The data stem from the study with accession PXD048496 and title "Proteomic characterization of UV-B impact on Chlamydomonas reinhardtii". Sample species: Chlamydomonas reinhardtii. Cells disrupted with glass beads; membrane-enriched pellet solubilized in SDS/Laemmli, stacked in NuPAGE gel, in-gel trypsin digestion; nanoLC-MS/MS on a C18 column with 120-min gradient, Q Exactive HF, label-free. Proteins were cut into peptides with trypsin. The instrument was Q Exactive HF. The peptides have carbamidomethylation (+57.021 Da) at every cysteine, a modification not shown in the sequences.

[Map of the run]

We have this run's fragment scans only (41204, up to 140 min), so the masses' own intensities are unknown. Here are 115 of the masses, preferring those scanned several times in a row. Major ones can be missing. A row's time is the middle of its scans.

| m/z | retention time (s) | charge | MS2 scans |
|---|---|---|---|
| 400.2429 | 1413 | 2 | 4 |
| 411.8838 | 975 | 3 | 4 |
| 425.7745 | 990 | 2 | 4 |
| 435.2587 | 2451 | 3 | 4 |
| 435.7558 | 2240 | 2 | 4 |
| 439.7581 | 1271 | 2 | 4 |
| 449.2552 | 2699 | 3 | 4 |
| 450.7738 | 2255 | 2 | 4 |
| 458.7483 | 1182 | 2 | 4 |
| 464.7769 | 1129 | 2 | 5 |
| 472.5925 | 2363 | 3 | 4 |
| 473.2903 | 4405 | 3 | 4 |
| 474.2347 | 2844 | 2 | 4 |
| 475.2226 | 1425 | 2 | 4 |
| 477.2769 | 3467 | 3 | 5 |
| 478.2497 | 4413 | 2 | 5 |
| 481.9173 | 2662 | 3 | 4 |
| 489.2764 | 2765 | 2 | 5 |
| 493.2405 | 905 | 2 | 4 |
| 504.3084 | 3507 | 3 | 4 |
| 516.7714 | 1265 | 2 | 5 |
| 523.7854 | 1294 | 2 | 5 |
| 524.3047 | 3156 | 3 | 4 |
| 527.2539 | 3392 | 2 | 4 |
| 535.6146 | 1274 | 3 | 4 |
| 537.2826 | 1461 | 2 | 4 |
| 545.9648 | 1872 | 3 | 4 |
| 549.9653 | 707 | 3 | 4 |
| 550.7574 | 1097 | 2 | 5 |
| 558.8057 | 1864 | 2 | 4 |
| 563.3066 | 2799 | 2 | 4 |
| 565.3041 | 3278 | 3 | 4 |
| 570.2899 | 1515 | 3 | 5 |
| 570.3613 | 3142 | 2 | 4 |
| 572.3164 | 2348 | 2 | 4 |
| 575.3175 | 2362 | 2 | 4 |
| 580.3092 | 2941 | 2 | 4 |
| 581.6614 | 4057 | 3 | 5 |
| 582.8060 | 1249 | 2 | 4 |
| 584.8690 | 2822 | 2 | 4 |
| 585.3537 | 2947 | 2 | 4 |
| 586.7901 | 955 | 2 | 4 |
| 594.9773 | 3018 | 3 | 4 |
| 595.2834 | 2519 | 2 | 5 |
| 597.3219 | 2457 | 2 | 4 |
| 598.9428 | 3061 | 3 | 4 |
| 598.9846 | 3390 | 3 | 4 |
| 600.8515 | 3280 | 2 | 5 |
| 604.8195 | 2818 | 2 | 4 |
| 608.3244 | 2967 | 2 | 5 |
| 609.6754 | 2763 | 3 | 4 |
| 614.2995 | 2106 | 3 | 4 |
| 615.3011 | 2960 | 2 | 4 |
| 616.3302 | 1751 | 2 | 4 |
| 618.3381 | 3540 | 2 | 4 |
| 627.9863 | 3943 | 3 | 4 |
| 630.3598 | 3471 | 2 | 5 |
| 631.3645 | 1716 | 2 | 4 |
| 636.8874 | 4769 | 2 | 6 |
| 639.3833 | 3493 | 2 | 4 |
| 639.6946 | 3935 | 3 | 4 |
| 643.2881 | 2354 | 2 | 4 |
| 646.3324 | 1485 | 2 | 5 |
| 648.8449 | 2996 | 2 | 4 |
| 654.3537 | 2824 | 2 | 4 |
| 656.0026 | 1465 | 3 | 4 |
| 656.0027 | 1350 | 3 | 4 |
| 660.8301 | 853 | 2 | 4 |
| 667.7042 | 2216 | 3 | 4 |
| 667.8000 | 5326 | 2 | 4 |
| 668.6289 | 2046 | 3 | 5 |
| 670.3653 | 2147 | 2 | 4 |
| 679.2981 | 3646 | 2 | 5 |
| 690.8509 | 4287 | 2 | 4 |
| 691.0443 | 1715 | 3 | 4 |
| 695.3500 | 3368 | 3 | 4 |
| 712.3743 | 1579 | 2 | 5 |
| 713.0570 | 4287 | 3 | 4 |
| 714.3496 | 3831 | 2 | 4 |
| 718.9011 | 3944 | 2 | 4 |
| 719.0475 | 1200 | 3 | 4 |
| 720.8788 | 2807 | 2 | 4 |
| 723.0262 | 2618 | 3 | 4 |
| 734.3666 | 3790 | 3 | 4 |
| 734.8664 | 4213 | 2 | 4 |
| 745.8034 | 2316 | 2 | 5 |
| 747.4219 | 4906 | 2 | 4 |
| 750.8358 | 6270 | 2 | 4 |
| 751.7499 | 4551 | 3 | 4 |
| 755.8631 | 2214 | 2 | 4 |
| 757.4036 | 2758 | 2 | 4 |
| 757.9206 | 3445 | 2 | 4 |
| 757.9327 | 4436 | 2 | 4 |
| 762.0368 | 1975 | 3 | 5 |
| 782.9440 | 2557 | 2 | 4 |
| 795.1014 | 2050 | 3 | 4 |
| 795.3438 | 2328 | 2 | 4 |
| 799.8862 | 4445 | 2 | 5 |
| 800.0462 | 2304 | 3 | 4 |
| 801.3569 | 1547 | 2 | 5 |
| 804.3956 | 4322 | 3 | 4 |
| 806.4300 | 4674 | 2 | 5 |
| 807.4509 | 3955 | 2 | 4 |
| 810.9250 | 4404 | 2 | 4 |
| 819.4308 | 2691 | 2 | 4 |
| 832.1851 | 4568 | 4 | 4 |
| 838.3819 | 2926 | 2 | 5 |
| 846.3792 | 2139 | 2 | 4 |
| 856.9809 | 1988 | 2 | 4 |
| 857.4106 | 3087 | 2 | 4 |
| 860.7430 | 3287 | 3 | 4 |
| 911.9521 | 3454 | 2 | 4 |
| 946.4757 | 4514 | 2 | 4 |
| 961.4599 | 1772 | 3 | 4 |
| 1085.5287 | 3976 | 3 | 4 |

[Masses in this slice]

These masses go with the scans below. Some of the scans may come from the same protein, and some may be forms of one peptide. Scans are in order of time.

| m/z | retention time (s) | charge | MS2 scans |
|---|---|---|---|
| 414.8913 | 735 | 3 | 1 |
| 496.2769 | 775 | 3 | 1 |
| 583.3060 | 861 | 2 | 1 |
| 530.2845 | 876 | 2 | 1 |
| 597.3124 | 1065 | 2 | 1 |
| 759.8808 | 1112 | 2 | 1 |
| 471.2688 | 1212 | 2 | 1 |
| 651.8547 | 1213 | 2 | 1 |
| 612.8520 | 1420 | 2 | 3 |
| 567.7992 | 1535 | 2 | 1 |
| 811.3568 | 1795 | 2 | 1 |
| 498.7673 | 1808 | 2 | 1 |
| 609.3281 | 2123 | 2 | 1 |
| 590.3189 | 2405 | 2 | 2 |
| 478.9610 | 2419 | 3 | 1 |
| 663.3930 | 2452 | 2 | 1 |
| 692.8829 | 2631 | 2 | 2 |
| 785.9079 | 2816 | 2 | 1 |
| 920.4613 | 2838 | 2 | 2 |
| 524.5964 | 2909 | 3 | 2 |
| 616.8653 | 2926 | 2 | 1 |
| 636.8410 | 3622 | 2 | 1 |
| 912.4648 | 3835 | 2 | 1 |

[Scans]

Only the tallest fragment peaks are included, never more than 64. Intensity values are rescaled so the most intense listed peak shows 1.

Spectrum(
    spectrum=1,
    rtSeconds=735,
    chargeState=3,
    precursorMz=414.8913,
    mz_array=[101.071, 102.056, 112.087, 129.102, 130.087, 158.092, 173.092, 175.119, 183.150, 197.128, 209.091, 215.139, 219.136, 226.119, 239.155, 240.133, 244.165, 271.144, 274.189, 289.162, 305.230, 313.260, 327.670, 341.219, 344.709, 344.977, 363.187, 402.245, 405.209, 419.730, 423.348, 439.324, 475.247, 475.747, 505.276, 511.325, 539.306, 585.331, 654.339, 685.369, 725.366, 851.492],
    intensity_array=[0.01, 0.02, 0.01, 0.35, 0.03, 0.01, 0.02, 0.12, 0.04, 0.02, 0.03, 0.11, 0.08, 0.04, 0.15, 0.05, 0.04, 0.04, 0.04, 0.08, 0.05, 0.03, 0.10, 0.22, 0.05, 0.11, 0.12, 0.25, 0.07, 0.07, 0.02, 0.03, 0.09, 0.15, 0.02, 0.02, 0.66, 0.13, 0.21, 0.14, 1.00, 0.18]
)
Suggested sequence: FKEIADHINR [99%]
From: YdbS-like PH domain-containing protein (CHLRE_07g321300v5, A0A2K3DJ24)
Fragment assignments: 175.119 [y1]; 289.162 [y2]; 402.245 [y3]; 539.306 [y4]; 654.339 [y5]; 327.670 [y5^2]; 725.366 [y6]; 363.187 [y6^2]; 419.730 [y7^2]; 405.209 [b3]; 158.092 [y1-17]; 475.247 [y8-18^2]; 475.747 [y8-17^2]; 102.056 [imm E]; 112.087 [imm R-17]

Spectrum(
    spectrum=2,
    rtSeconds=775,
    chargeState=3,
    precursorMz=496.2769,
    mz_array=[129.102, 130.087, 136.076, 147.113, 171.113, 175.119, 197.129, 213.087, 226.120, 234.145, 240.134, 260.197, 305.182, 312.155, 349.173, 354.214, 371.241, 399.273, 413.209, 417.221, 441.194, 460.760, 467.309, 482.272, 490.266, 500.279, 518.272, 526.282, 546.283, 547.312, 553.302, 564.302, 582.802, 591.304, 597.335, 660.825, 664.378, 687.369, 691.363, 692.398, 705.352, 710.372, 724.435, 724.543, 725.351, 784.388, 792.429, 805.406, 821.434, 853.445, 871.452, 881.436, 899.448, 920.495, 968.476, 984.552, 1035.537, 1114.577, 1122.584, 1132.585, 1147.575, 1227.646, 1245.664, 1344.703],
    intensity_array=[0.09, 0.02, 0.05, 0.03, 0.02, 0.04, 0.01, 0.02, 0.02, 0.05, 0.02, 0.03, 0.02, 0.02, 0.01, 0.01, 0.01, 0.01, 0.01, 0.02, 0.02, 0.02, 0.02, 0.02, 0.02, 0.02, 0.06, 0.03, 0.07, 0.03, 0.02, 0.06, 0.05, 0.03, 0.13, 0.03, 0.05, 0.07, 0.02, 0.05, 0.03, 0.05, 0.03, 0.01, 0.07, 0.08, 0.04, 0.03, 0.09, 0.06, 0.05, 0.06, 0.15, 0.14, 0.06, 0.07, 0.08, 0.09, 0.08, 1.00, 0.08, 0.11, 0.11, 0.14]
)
Suggested sequence: IGALPDVEKSKDSK [99%]
From: Large ribosomal subunit protein uL4 C-terminal domain-containing protein (CHLRE_09g397697v5, A8J0I0)
Fragment assignments: 147.113 [y1]; 234.145 [y2]; 349.173 [y3]; 564.302 [y5]; 692.398 [y6]; 821.434 [y7]; 920.495 [y8]; 460.760 [y8^2]; 1035.537 [y9]; 518.272 [y9^2]; 1132.585 [y10]; 1245.664 [y11]; 687.369 [y13^2]; 171.113 [b2]; 129.102 [y1-18]; 130.087 [y1-17]; 546.283 [y5-18]; 1114.577 [y10-18]; 1227.646 [y11-18]; 490.266 [p-18^3]; 213.087 [int PD]; 312.155 [int PDV]

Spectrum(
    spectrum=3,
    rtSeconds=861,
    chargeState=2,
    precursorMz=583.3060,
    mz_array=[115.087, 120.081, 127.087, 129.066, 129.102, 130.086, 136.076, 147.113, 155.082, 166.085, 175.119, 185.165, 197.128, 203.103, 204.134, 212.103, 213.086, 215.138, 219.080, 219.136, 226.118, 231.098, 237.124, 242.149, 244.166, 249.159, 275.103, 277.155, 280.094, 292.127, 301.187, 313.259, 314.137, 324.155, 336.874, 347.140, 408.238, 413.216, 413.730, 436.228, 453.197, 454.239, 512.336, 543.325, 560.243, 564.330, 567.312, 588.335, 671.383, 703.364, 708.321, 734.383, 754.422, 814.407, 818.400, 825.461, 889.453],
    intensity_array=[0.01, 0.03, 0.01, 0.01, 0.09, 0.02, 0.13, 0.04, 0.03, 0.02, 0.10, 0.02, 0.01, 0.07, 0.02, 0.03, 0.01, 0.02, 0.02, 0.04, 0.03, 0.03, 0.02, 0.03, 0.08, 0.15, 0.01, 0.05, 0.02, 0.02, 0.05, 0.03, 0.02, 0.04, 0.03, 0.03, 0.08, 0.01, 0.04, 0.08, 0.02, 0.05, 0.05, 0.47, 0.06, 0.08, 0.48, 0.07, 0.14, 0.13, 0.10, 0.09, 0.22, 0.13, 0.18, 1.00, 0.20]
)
Suggested sequence: YLAM[+15.9949]QPGITR [90%]
From: Ferroxidase-like protein (FOX1, Q8LL91)
Fragment assignments: 175.119 [y1]; 543.325 [y5]; 671.383 [y6]; 889.453 [y8]; 277.155 [b2]; 754.422 [y7-64]; 825.461 [y8-64]; 436.228 [y8-18^2]; 249.159 [a2]; 347.140 [int AM[+15.9949]Q]; 136.076 [imm Y]

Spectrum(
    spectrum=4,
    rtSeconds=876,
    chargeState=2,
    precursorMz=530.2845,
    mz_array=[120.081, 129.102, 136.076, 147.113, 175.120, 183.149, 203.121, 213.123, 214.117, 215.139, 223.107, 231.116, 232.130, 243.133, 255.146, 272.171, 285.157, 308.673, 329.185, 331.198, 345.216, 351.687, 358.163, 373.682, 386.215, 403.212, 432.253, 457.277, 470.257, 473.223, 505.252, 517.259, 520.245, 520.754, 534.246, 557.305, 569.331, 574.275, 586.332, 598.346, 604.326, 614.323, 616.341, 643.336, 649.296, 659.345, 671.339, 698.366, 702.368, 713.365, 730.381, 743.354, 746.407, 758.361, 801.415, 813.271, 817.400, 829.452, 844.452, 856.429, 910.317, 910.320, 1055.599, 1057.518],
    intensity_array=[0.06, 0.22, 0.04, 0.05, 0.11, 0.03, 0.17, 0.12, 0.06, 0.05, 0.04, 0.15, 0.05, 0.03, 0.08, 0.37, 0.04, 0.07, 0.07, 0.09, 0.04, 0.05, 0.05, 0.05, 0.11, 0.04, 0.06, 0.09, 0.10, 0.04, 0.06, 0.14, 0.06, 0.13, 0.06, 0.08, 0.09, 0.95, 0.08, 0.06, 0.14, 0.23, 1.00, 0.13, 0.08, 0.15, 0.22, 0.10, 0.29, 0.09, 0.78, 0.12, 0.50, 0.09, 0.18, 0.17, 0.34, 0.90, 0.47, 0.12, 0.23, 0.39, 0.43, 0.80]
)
Suggested sequence: MVVNPSGVTR [98%]
From: Ferroxidase-like protein (FOX1, Q8LL91)
Fragment assignments: 175.120 [y1]; 432.253 [y4]; 616.341 [y6]; 308.673 [y6^2]; 730.381 [y7]; 829.452 [y8]; 231.116 [b2]; 713.365 [y7-17]; 203.121 [a2]

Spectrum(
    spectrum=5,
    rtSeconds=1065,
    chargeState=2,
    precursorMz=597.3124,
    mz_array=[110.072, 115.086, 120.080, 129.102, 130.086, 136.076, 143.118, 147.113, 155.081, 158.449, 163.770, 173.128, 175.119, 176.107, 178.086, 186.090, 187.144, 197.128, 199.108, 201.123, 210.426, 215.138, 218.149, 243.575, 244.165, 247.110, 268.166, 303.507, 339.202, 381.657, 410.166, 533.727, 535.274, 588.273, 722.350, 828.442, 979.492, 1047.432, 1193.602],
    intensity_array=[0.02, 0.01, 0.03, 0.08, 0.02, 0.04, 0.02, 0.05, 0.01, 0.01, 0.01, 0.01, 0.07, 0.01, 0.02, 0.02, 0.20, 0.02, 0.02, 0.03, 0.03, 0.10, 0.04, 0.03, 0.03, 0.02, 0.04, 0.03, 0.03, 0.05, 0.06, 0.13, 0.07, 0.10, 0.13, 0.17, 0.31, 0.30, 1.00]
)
Suggested sequence: TLASVCGSLSAK [90%]
From: Pherophorin domain-containing protein (CHLRE_17g705500v5, A0A2K3CP83)
Fragment assignments: 147.113 [y1]; 218.149 [y2]; 722.350 [y7]; 979.492 [y10]; 215.138 [b2]; 129.102 [y1-18]; 130.086 [y1-17]; 201.123 [y2-17]; 197.128 [b2-18]; 268.166 [b3-18]; 187.144 [a2]

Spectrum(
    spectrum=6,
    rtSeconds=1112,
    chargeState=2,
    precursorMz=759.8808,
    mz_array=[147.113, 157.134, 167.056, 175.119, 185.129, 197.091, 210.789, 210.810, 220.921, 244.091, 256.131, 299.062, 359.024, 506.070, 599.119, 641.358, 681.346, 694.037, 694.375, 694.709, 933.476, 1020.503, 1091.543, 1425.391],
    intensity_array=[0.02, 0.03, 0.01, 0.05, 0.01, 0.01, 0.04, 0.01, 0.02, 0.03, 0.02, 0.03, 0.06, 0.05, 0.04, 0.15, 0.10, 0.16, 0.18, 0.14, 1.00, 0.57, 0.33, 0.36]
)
Suggested sequence: AIGDAASPEYAVAQR [90%]
From: SNF2 super family (CHLRE_12g537671v5, A0A2K3D5A0)
Fragment assignments: 175.119 [y1]; 933.476 [y8]; 1020.503 [y9]; 1091.543 [y10]; 185.129 [b2]; 157.134 [a2]; 244.091 [int GDA]

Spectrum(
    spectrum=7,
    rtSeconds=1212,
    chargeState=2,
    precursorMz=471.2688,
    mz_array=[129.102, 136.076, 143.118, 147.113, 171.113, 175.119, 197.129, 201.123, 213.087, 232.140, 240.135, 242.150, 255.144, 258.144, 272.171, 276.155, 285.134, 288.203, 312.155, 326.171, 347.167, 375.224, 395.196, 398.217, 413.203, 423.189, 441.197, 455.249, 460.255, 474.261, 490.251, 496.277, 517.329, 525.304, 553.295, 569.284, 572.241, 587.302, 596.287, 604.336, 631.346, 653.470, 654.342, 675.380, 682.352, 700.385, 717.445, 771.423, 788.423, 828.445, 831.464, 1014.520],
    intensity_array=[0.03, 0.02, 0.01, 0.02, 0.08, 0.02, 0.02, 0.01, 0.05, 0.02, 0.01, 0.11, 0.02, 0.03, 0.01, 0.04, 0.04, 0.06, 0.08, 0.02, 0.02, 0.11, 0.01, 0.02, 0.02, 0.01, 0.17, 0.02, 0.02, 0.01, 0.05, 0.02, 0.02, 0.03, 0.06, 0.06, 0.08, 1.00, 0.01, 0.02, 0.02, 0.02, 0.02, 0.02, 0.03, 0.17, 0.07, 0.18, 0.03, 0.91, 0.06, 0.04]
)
Relative to scan 2, the neutral mass is about 545.29 Da lighter. Shared peaks include that scan's b2 and y1. Moved by the same mass: that scan's y7 to 276.155 (y2 here), y9 to 490.251 (y4 here), y10 to 587.302 (y5 here), y11 to 700.385 (y6 here).
Suggested sequence: IGALPDVEK [99%]
From: Large ribosomal subunit protein uL4 C-terminal domain-containing protein (CHLRE_09g397697v5, A8J0I0)
Fragment assignments: 147.113 [y1]; 276.155 [y2]; 375.224 [y3]; 490.251 [y4]; 587.302 [y5]; 700.385 [y6]; 771.423 [y7]; 828.445 [y8]; 171.113 [b2]; 242.150 [b3]; 129.102 [y1-18]; 258.144 [y2-18]; 143.118 [a2]; 213.087 [int PD]; 312.155 [int PDV]; 326.171 [int LPD]; 441.197 [int PDVE]

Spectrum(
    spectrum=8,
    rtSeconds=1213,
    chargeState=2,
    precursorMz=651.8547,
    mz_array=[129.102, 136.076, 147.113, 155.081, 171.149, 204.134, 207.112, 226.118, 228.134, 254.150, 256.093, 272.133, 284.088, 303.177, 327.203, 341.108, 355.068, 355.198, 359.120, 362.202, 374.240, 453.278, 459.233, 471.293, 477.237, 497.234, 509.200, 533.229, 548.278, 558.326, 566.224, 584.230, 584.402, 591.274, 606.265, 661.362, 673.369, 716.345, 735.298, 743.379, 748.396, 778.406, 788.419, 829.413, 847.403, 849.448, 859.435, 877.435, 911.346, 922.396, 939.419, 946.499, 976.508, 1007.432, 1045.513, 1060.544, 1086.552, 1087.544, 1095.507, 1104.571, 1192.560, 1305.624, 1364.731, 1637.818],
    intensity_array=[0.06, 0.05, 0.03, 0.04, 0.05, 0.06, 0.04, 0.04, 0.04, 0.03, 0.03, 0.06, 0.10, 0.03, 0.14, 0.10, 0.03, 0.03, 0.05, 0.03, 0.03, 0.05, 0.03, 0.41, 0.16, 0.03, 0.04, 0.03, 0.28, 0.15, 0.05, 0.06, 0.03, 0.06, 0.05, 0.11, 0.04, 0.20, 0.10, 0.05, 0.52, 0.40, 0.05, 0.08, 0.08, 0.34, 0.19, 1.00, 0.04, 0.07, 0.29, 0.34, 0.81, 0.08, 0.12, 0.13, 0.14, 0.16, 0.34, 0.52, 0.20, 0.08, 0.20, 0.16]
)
Suggested sequence: VVQVESLASASGR [99%]
From: Fungal lipase-like domain-containing protein (CHLRE_03g155250v5, A0A2K3DVY9)
Fragment assignments: 477.237 [y5]; 548.278 [y6]; 661.362 [y7]; 748.396 [y8]; 877.435 [y9]; 976.508 [y10]; 1104.571 [y11]; 327.203 [b3]; 459.233 [y5-18]; 859.435 [y9-18]; 1086.552 [y11-18]; 1087.544 [y11-17]; 171.149 [a2]; 228.134 [int VQ]

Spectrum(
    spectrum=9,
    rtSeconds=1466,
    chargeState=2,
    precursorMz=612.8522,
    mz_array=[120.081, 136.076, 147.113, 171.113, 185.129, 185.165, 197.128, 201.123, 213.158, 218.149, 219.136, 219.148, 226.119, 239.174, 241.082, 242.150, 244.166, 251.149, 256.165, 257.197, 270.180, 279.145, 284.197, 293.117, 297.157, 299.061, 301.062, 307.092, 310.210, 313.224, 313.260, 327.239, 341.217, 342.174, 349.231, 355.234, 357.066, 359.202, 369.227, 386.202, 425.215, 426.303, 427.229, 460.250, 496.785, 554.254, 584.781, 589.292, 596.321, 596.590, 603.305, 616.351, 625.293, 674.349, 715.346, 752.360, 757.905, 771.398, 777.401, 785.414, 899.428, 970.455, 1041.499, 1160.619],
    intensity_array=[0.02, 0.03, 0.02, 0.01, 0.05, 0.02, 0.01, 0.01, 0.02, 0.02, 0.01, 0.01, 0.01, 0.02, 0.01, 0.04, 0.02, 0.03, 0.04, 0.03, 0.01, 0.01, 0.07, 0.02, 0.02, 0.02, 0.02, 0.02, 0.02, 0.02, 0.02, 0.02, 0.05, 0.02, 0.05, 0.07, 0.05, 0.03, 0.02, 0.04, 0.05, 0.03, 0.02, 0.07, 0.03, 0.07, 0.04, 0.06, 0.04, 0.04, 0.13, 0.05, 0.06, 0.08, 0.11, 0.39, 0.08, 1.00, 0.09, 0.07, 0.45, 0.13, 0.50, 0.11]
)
Suggested sequence: LGLAVPAGAGAEAK [99%]
From: Flavanone 4-reductase (CHLRE_13g569350v5, A0A2K3CZN9)
Fragment assignments: 147.113 [y1]; 218.149 [y2]; 603.305 [y7]; 674.349 [y8]; 771.398 [y9]; 386.202 [y9^2]; 171.113 [b2]; 284.197 [b3]; 355.234 [b4]; 201.123 [y2-17]; 327.239 [a4]; 226.119 [int PAG]; 242.150 [int GLA]; 297.157 [int PAGA]; 341.217 [int GLAV]; 425.215 [int PAGAGA]

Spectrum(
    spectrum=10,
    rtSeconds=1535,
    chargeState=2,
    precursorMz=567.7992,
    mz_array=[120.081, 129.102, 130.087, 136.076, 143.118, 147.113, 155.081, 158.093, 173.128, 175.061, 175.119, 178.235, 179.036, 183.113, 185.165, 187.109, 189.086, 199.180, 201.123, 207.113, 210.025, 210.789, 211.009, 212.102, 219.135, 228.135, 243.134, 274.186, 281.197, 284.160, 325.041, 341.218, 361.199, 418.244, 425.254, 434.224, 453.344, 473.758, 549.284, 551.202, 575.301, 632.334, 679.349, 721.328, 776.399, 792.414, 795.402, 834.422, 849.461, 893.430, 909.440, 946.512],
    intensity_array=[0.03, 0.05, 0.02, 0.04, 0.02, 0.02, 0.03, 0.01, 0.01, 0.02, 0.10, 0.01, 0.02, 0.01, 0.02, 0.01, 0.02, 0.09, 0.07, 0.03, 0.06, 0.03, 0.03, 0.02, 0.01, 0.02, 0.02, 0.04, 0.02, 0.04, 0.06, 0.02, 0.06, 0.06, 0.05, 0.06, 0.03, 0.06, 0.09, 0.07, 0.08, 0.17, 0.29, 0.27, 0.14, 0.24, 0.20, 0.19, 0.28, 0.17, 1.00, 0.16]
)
Suggested sequence: TSPGLFNSVGR [98%]
From: Uncharacterized protein (CHLRE_09g396363v5, A8J0E8)
Fragment assignments: 175.119 [y1]; 418.244 [y4]; 679.349 [y6]; 849.461 [y8]; 946.512 [y9]; 473.758 [y9^2]; 189.086 [b2]; 158.093 [y1-17]; 120.081 [imm F]

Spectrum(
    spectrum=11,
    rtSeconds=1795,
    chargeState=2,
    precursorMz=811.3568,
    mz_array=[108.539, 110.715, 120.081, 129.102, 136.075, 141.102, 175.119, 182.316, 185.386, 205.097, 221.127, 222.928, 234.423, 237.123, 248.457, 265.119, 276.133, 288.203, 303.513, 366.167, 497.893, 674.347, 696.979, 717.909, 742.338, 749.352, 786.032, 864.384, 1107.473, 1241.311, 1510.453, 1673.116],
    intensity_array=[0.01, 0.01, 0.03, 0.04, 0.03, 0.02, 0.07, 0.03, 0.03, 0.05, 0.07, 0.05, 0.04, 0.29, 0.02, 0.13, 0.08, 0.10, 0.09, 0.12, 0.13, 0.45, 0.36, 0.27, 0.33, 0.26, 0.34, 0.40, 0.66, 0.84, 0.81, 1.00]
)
Suggested sequence: TYTFQDDATCELR picked at isotope +2 [99%]
From: Proline dehydrogenase (CHLRE_01g036850v5, A0A2K3E796)
Fragment assignments: 175.119 [y1]; 288.203 [y2]; 749.352 [y6]; 864.384 [y7]; 1107.473 [y9]; 265.119 [b2]; 366.167 [b3]; 237.123 [a2]; 120.081 [imm F]; 136.075 [imm Y]

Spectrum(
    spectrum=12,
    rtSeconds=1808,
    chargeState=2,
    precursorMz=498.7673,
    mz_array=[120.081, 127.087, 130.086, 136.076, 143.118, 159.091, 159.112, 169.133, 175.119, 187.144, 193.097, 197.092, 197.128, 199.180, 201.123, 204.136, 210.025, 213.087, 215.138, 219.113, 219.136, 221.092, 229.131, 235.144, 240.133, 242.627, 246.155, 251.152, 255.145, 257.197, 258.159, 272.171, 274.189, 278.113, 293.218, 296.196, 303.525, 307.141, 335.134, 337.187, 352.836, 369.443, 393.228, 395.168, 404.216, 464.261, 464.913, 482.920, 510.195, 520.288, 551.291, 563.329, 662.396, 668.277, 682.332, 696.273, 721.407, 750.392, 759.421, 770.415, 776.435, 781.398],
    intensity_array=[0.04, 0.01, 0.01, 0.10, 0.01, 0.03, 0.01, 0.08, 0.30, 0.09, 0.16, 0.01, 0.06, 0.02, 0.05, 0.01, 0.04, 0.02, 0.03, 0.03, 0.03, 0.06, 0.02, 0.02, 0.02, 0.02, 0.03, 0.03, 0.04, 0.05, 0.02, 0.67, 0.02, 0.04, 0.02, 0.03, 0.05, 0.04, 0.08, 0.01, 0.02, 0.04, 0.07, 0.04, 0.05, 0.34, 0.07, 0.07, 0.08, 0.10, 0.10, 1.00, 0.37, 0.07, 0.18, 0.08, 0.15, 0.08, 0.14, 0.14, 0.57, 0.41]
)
Suggested sequence: GYNVVAFAR [99%]
From: Divinyl chlorophyllide a 8-vinyl-reductase, chloroplastic (CHLRE_01g042800v5, A8HMQ3)
Fragment assignments: 175.119 [y1]; 246.155 [y2]; 393.228 [y3]; 464.261 [y4]; 563.329 [y5]; 662.396 [y6]; 776.435 [y7]; 221.092 [b2]; 335.134 [b3]; 229.131 [y2-17]; 759.421 [y7-17]; 193.097 [a2]; 307.141 [a3]; 219.113 [int AF]; 278.113 [int YN]; 120.081 [imm F]; 136.076 [imm Y]

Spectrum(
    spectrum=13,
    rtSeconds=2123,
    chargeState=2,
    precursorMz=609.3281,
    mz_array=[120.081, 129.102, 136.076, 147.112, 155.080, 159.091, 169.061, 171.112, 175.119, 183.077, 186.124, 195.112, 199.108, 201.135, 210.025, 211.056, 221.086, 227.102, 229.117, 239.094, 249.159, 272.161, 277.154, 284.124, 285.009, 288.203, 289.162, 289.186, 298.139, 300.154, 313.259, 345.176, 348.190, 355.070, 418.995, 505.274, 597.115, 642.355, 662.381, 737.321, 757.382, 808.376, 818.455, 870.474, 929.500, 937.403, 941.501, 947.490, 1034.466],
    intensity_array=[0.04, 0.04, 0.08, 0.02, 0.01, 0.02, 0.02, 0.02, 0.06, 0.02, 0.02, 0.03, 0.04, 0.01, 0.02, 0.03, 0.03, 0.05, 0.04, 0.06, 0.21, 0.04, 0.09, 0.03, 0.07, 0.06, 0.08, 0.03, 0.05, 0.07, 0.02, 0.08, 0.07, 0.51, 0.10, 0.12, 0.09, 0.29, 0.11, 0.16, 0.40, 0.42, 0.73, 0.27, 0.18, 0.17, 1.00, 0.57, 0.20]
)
Suggested sequence: YIAIDAGPELR [99%]
From: Fungal lipase-like domain-containing protein (CHLRE_03g155250v5, A0A2K3DVY9)
Fragment assignments: 175.119 [y1]; 288.203 [y2]; 642.355 [y6]; 757.382 [y7]; 870.474 [y8]; 941.501 [y9]; 277.154 [b2]; 348.190 [b3]; 249.159 [a2]; 284.124 [int GPE]; 300.154 [int AID]; 136.076 [imm Y]

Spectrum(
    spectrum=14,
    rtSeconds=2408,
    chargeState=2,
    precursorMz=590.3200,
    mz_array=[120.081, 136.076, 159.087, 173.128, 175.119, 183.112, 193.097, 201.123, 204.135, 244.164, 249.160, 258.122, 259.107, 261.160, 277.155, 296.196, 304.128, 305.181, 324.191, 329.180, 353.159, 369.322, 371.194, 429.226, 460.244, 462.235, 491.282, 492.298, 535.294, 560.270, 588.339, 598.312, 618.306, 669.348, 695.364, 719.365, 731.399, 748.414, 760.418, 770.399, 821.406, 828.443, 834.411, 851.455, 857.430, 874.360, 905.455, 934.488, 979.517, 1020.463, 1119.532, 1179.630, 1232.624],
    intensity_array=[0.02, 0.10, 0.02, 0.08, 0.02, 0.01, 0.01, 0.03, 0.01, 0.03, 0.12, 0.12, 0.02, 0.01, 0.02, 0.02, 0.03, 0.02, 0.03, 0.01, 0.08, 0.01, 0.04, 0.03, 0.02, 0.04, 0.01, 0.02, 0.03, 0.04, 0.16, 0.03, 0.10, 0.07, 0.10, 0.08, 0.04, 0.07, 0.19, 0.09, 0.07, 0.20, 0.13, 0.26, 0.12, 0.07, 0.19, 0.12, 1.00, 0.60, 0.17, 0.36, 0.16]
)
Suggested sequence: no reliable match

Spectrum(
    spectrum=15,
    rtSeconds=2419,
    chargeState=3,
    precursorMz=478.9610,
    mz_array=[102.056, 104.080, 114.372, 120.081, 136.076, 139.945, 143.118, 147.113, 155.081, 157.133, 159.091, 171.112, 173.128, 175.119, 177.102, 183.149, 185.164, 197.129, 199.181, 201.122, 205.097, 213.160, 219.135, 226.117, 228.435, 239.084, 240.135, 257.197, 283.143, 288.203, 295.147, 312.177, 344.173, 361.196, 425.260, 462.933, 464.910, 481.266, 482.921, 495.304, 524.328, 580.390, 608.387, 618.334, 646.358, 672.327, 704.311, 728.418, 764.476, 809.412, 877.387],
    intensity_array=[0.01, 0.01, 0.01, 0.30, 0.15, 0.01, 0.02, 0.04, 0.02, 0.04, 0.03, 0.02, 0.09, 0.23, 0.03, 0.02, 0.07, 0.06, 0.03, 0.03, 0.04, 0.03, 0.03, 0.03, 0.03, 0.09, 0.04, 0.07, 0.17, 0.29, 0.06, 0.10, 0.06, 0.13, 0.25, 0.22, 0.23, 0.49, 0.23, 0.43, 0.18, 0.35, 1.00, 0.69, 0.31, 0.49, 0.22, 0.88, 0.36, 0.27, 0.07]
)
Suggested sequence: AARPVLVGFVLHR [99%]
From: Uncharacterized protein (CHLRE_12g532100v5, A0A2K3D4W3)
Fragment assignments: 175.119 [y1]; 312.177 [y2]; 425.260 [y3]; 524.328 [y4]; 728.418 [y6]; 495.304 [b5]; 608.387 [b6]; 764.476 [b8]; 295.147 [y2-17]; 580.390 [a6]; 177.102 [int GF-28]; 185.164 [int VL-28]; 197.129 [int PV]; 205.097 [int GF]; 213.160 [int VL]; 120.081 [imm F]

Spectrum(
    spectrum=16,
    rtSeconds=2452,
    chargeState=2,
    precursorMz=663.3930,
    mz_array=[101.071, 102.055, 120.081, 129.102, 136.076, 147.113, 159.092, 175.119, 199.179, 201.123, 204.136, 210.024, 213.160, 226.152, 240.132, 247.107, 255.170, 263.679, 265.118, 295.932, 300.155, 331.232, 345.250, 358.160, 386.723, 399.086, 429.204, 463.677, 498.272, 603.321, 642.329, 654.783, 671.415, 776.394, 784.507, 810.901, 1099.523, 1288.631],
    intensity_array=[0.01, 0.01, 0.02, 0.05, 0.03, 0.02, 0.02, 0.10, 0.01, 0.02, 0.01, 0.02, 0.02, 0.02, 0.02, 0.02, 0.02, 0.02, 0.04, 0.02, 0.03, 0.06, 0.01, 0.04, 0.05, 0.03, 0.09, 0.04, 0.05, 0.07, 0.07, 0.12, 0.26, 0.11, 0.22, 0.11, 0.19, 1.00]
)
Suggested sequence: ALDELIGTKLPR [90%]
From: RabGAP/TBC protein (CHLREDRAFT_195581, A0ABF7PHG5)
Fragment assignments: 175.119 [y1]; 671.415 [y6]; 784.507 [y7]; 300.155 [b3]; 429.204 [b4]; 358.160 [int LDE]; 102.055 [imm E]

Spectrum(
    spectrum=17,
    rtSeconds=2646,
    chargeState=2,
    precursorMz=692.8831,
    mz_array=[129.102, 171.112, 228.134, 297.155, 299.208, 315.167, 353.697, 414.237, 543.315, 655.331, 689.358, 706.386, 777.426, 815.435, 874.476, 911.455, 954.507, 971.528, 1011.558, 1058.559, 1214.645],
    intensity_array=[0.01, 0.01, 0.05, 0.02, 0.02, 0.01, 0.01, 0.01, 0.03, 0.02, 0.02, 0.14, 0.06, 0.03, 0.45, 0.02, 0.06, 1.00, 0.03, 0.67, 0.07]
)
Suggested sequence: VAGVSPPAPSLFSR [99%]
From: Uncharacterized protein (CHLRE_12g532100v5, A0A2K3D4W3)
Fragment assignments: 706.386 [y6]; 777.426 [y7]; 874.476 [y8]; 971.528 [y9]; 1058.559 [y10]; 1214.645 [y12]; 171.112 [b2]; 228.134 [b3]; 414.237 [b5]; 689.358 [y6-17]; 954.507 [y9-17]; 315.167 [int AGVS]

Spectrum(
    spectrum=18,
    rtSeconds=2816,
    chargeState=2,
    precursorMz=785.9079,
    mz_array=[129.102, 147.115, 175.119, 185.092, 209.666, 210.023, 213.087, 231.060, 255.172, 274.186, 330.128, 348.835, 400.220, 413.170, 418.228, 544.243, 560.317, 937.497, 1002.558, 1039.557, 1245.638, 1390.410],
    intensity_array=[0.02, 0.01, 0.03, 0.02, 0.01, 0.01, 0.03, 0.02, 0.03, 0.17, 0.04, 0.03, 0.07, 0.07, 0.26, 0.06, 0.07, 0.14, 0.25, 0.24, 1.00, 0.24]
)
Suggested sequence: DPLGGESLIESGVAAR [90%]
From: Proline dehydrogenase (CHLRE_01g036850v5, A0A2K3E796)
Fragment assignments: 175.119 [y1]; 560.317 [y6]; 1002.558 [y10]; 1245.638 [y13]; 213.087 [b2]; 185.092 [a2]

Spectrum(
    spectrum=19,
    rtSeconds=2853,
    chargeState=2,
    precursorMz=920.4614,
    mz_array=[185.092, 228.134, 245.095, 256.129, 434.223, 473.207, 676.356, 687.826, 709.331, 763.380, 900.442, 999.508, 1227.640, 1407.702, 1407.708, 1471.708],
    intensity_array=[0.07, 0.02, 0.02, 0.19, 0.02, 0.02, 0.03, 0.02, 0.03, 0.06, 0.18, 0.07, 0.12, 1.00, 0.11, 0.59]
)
Suggested sequence: [+42.0106]-AAAIPM[+15.9949]VEVHSIETGEK [99%]
From: Large ribosomal subunit protein uL4 C-terminal domain-containing protein (CHLRE_09g397697v5, A8J0I0)
Fragment assignments: 434.223 [y4]; 676.356 [y6]; 763.380 [y7]; 900.442 [y8]; 999.508 [y9]; 687.826 [y12^2]; 1471.708 [y13]; 185.092 [b2]; 256.129 [b3]; 1407.708 [y13-64]; 228.134 [a3]; 245.095 [int PM[+15.9949]]; 473.207 [int PM[+15.9949]VE]; 709.331 [int PM[+15.9949]VEVH]

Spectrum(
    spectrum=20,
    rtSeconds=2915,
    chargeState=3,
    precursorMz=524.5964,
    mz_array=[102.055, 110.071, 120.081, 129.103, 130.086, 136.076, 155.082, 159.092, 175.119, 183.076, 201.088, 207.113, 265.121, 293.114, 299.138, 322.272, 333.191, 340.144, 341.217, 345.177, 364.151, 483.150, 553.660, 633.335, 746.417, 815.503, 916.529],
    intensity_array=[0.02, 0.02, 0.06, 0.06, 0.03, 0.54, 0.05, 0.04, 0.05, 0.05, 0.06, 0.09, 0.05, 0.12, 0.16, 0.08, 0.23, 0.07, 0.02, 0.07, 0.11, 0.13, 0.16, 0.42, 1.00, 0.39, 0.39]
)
Suggested sequence: EAYYEAVLGKDWK [99%]
From: Uncharacterized protein (CHLRE_12g532100v5, A0A2K3D4W3)
Fragment assignments: 333.191 [y2]; 633.335 [y5]; 746.417 [y6]; 916.529 [y8]; 201.088 [b2]; 364.151 [b3]; 129.103 [y1-18]; 130.086 [y1-17]; 183.076 [b2-18]; 102.055 [a1]; 293.114 [int YE]; 341.217 [int AVLG]; 136.076 [imm Y]; 159.092 [imm W]

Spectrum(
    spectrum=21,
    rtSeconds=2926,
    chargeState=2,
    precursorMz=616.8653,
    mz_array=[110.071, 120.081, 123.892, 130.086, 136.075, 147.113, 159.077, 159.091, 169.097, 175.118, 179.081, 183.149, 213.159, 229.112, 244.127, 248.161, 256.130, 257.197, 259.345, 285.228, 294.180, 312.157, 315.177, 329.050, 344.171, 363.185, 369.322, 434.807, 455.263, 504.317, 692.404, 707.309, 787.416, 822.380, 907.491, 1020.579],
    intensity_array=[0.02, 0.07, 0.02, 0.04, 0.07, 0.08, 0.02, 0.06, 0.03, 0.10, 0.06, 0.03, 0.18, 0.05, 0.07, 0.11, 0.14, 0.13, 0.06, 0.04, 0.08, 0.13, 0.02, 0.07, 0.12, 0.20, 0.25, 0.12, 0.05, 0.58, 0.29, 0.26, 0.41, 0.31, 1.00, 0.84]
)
Suggested sequence: LVITNTSPLFK [99%]
From: YdbS-like PH domain-containing protein (CHLRE_07g321300v5, A0A2K3DJ24)
Fragment assignments: 147.113 [y1]; 294.180 [y2]; 504.317 [y4]; 692.404 [y6]; 907.491 [y8]; 1020.579 [y9]; 213.159 [b2]; 130.086 [y1-17]; 120.081 [imm F]

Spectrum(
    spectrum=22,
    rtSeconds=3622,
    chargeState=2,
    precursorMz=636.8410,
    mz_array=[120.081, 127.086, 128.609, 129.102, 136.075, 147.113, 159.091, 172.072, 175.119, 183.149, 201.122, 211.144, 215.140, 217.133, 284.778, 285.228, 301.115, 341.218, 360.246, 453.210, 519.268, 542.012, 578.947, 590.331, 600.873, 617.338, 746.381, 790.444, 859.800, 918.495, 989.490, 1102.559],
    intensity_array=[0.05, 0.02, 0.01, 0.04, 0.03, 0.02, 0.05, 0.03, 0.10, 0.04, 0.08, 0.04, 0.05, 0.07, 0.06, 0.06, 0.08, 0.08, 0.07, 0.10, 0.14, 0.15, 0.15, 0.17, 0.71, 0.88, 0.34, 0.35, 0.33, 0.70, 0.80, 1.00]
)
Suggested sequence: AVLGWEPTPFR [99%]
From: Ketoreductase domain-containing protein (CHLRE_10g442200v5, A8II92)
Fragment assignments: 175.119 [y1]; 617.338 [y5]; 746.381 [y6]; 989.490 [y8]; 1102.559 [y9]; 341.218 [b4]; 120.081 [imm F]; 159.091 [imm W]

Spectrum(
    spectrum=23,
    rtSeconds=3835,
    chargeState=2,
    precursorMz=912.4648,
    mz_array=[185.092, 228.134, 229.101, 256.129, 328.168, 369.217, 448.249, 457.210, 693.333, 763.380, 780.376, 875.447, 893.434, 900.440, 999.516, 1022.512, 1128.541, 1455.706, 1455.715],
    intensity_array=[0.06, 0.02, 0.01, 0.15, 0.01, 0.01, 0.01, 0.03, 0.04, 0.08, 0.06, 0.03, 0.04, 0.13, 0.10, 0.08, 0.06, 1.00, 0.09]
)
Against scan 19, this peptide measures about 15.99 Da lighter. Shared peaks include that scan's b2, b3, y7, y8 and y9. Moved by the same mass: that scan's y13 to 1455.715.
Suggested sequence: [+42.0106]-AAAIPMVEVHSIETGEK [90%]
From: Large ribosomal subunit protein uL4 C-terminal domain-containing protein (CHLRE_09g397697v5, A8J0I0)
Fragment assignments: 763.380 [y7]; 900.440 [y8]; 999.516 [y9]; 1128.541 [y10]; 1455.715 [y13]; 185.092 [b2]; 256.129 [b3]; 369.217 [b4]; 448.249 [b5-18]; 228.134 [a3]; 328.168 [int PMV]; 457.210 [int PMVE]

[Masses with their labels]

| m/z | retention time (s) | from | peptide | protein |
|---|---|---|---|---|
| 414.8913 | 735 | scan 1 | FKEIADHINR | YdbS-like PH domain-containing protein (A0A2K3DJ24) |
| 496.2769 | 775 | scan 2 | IGALPDVEKSKDSK | Large ribosomal subunit protein uL4 C-terminal domain-containing protein (A8J0I0) |
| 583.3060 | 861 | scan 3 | YLAM[+15.9949]QPGITR | FOX1 |
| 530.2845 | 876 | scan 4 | MVVNPSGVTR | FOX1 |
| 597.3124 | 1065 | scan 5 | TLASVCGSLSAK | Pherophorin domain-containing protein (A0A2K3CP83) |
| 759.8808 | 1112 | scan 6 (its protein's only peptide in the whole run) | AIGDAASPEYAVAQR | SNF2 super family (A0A2K3D5A0) (rests on one peptide) |
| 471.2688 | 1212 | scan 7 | IGALPDVEK | Large ribosomal subunit protein uL4 C-terminal domain-containing protein (A8J0I0) |
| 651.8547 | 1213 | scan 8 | VVQVESLASASGR | Fungal lipase-like domain-containing protein (A0A2K3DVY9) |
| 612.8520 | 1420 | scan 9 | LGLAVPAGAGAEAK | Flavanone 4-reductase (A0A2K3CZN9) |
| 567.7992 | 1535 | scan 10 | TSPGLFNSVGR | Uncharacterized protein (A8J0E8) |
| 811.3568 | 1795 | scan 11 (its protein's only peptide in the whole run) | TYTFQDDATCELR picked at isotope +2 | Proline dehydrogenase (A0A2K3E796) (rests on one peptide) |
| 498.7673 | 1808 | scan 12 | GYNVVAFAR | Divinyl chlorophyllide a 8-vinyl-reductase, chloroplastic (A8HMQ3) |
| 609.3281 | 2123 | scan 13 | YIAIDAGPELR | Fungal lipase-like domain-containing protein (A0A2K3DVY9) |
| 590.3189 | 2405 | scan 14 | unlabelled | - |
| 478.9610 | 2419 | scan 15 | AARPVLVGFVLHR | Uncharacterized protein (A0A2K3D4W3) |
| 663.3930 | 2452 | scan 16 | ALDELIGTKLPR | RabGAP/TBC protein (A0ABF7PHG5) |
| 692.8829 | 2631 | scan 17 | VAGVSPPAPSLFSR | Uncharacterized protein (A0A2K3D4W3) |
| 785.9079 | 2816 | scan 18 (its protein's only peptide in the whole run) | DPLGGESLIESGVAAR | Proline dehydrogenase (A0A2K3E796) (rests on one peptide) |
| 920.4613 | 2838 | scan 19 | [+42.0106]-AAAIPM[+15.9949]VEVHSIETGEK | Large ribosomal subunit protein uL4 C-terminal domain-containing protein (A8J0I0) |
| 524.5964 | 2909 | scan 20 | EAYYEAVLGKDWK | Uncharacterized protein (A0A2K3D4W3) |
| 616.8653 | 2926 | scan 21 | LVITNTSPLFK | YdbS-like PH domain-containing protein (A0A2K3DJ24) |
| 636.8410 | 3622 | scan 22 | AVLGWEPTPFR | Ketoreductase domain-containing protein (A8II92) |
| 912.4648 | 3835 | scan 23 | [+42.0106]-AAAIPMVEVHSIETGEK | Large ribosomal subunit protein uL4 C-terminal domain-containing protein (A8J0I0) |

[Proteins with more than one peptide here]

- Scans 1 and 21: 2 peptides of YdbS-like PH domain-containing protein (CHLRE_07g321300v5, A0A2K3DJ24). These scans cover residues 130-140 and 184-193 of its 198 residues.
- Scans 2, 7, 19 and 23: 3 peptides of Large ribosomal subunit protein uL4 C-terminal domain-containing protein (CHLRE_09g397697v5, A8J0I0). These scans cover residues 2-18 and 174-187 of its 410 residues.
- Scans 3 and 4: 2 peptides of Ferroxidase-like protein (FOX1, Q8LL91). These scans cover residues 123-132 and 796-805 of its 1142 residues.
- Scans 8 and 13: 2 peptides of Fungal lipase-like domain-containing protein (CHLRE_03g155250v5, A0A2K3DVY9). These scans cover residues 407-417 and 641-653 of its 837 residues.
- Scans 11 and 18: 2 peptides of Proline dehydrogenase (CHLRE_01g036850v5, A0A2K3E796). These scans cover residues 173-201 of its 601 residues.
- Scans 15, 17 and 20: 3 peptides of Uncharacterized protein (CHLRE_12g532100v5, A0A2K3D4W3). These scans cover residues 195-208, 259-271 and 296-308 of its 477 residues.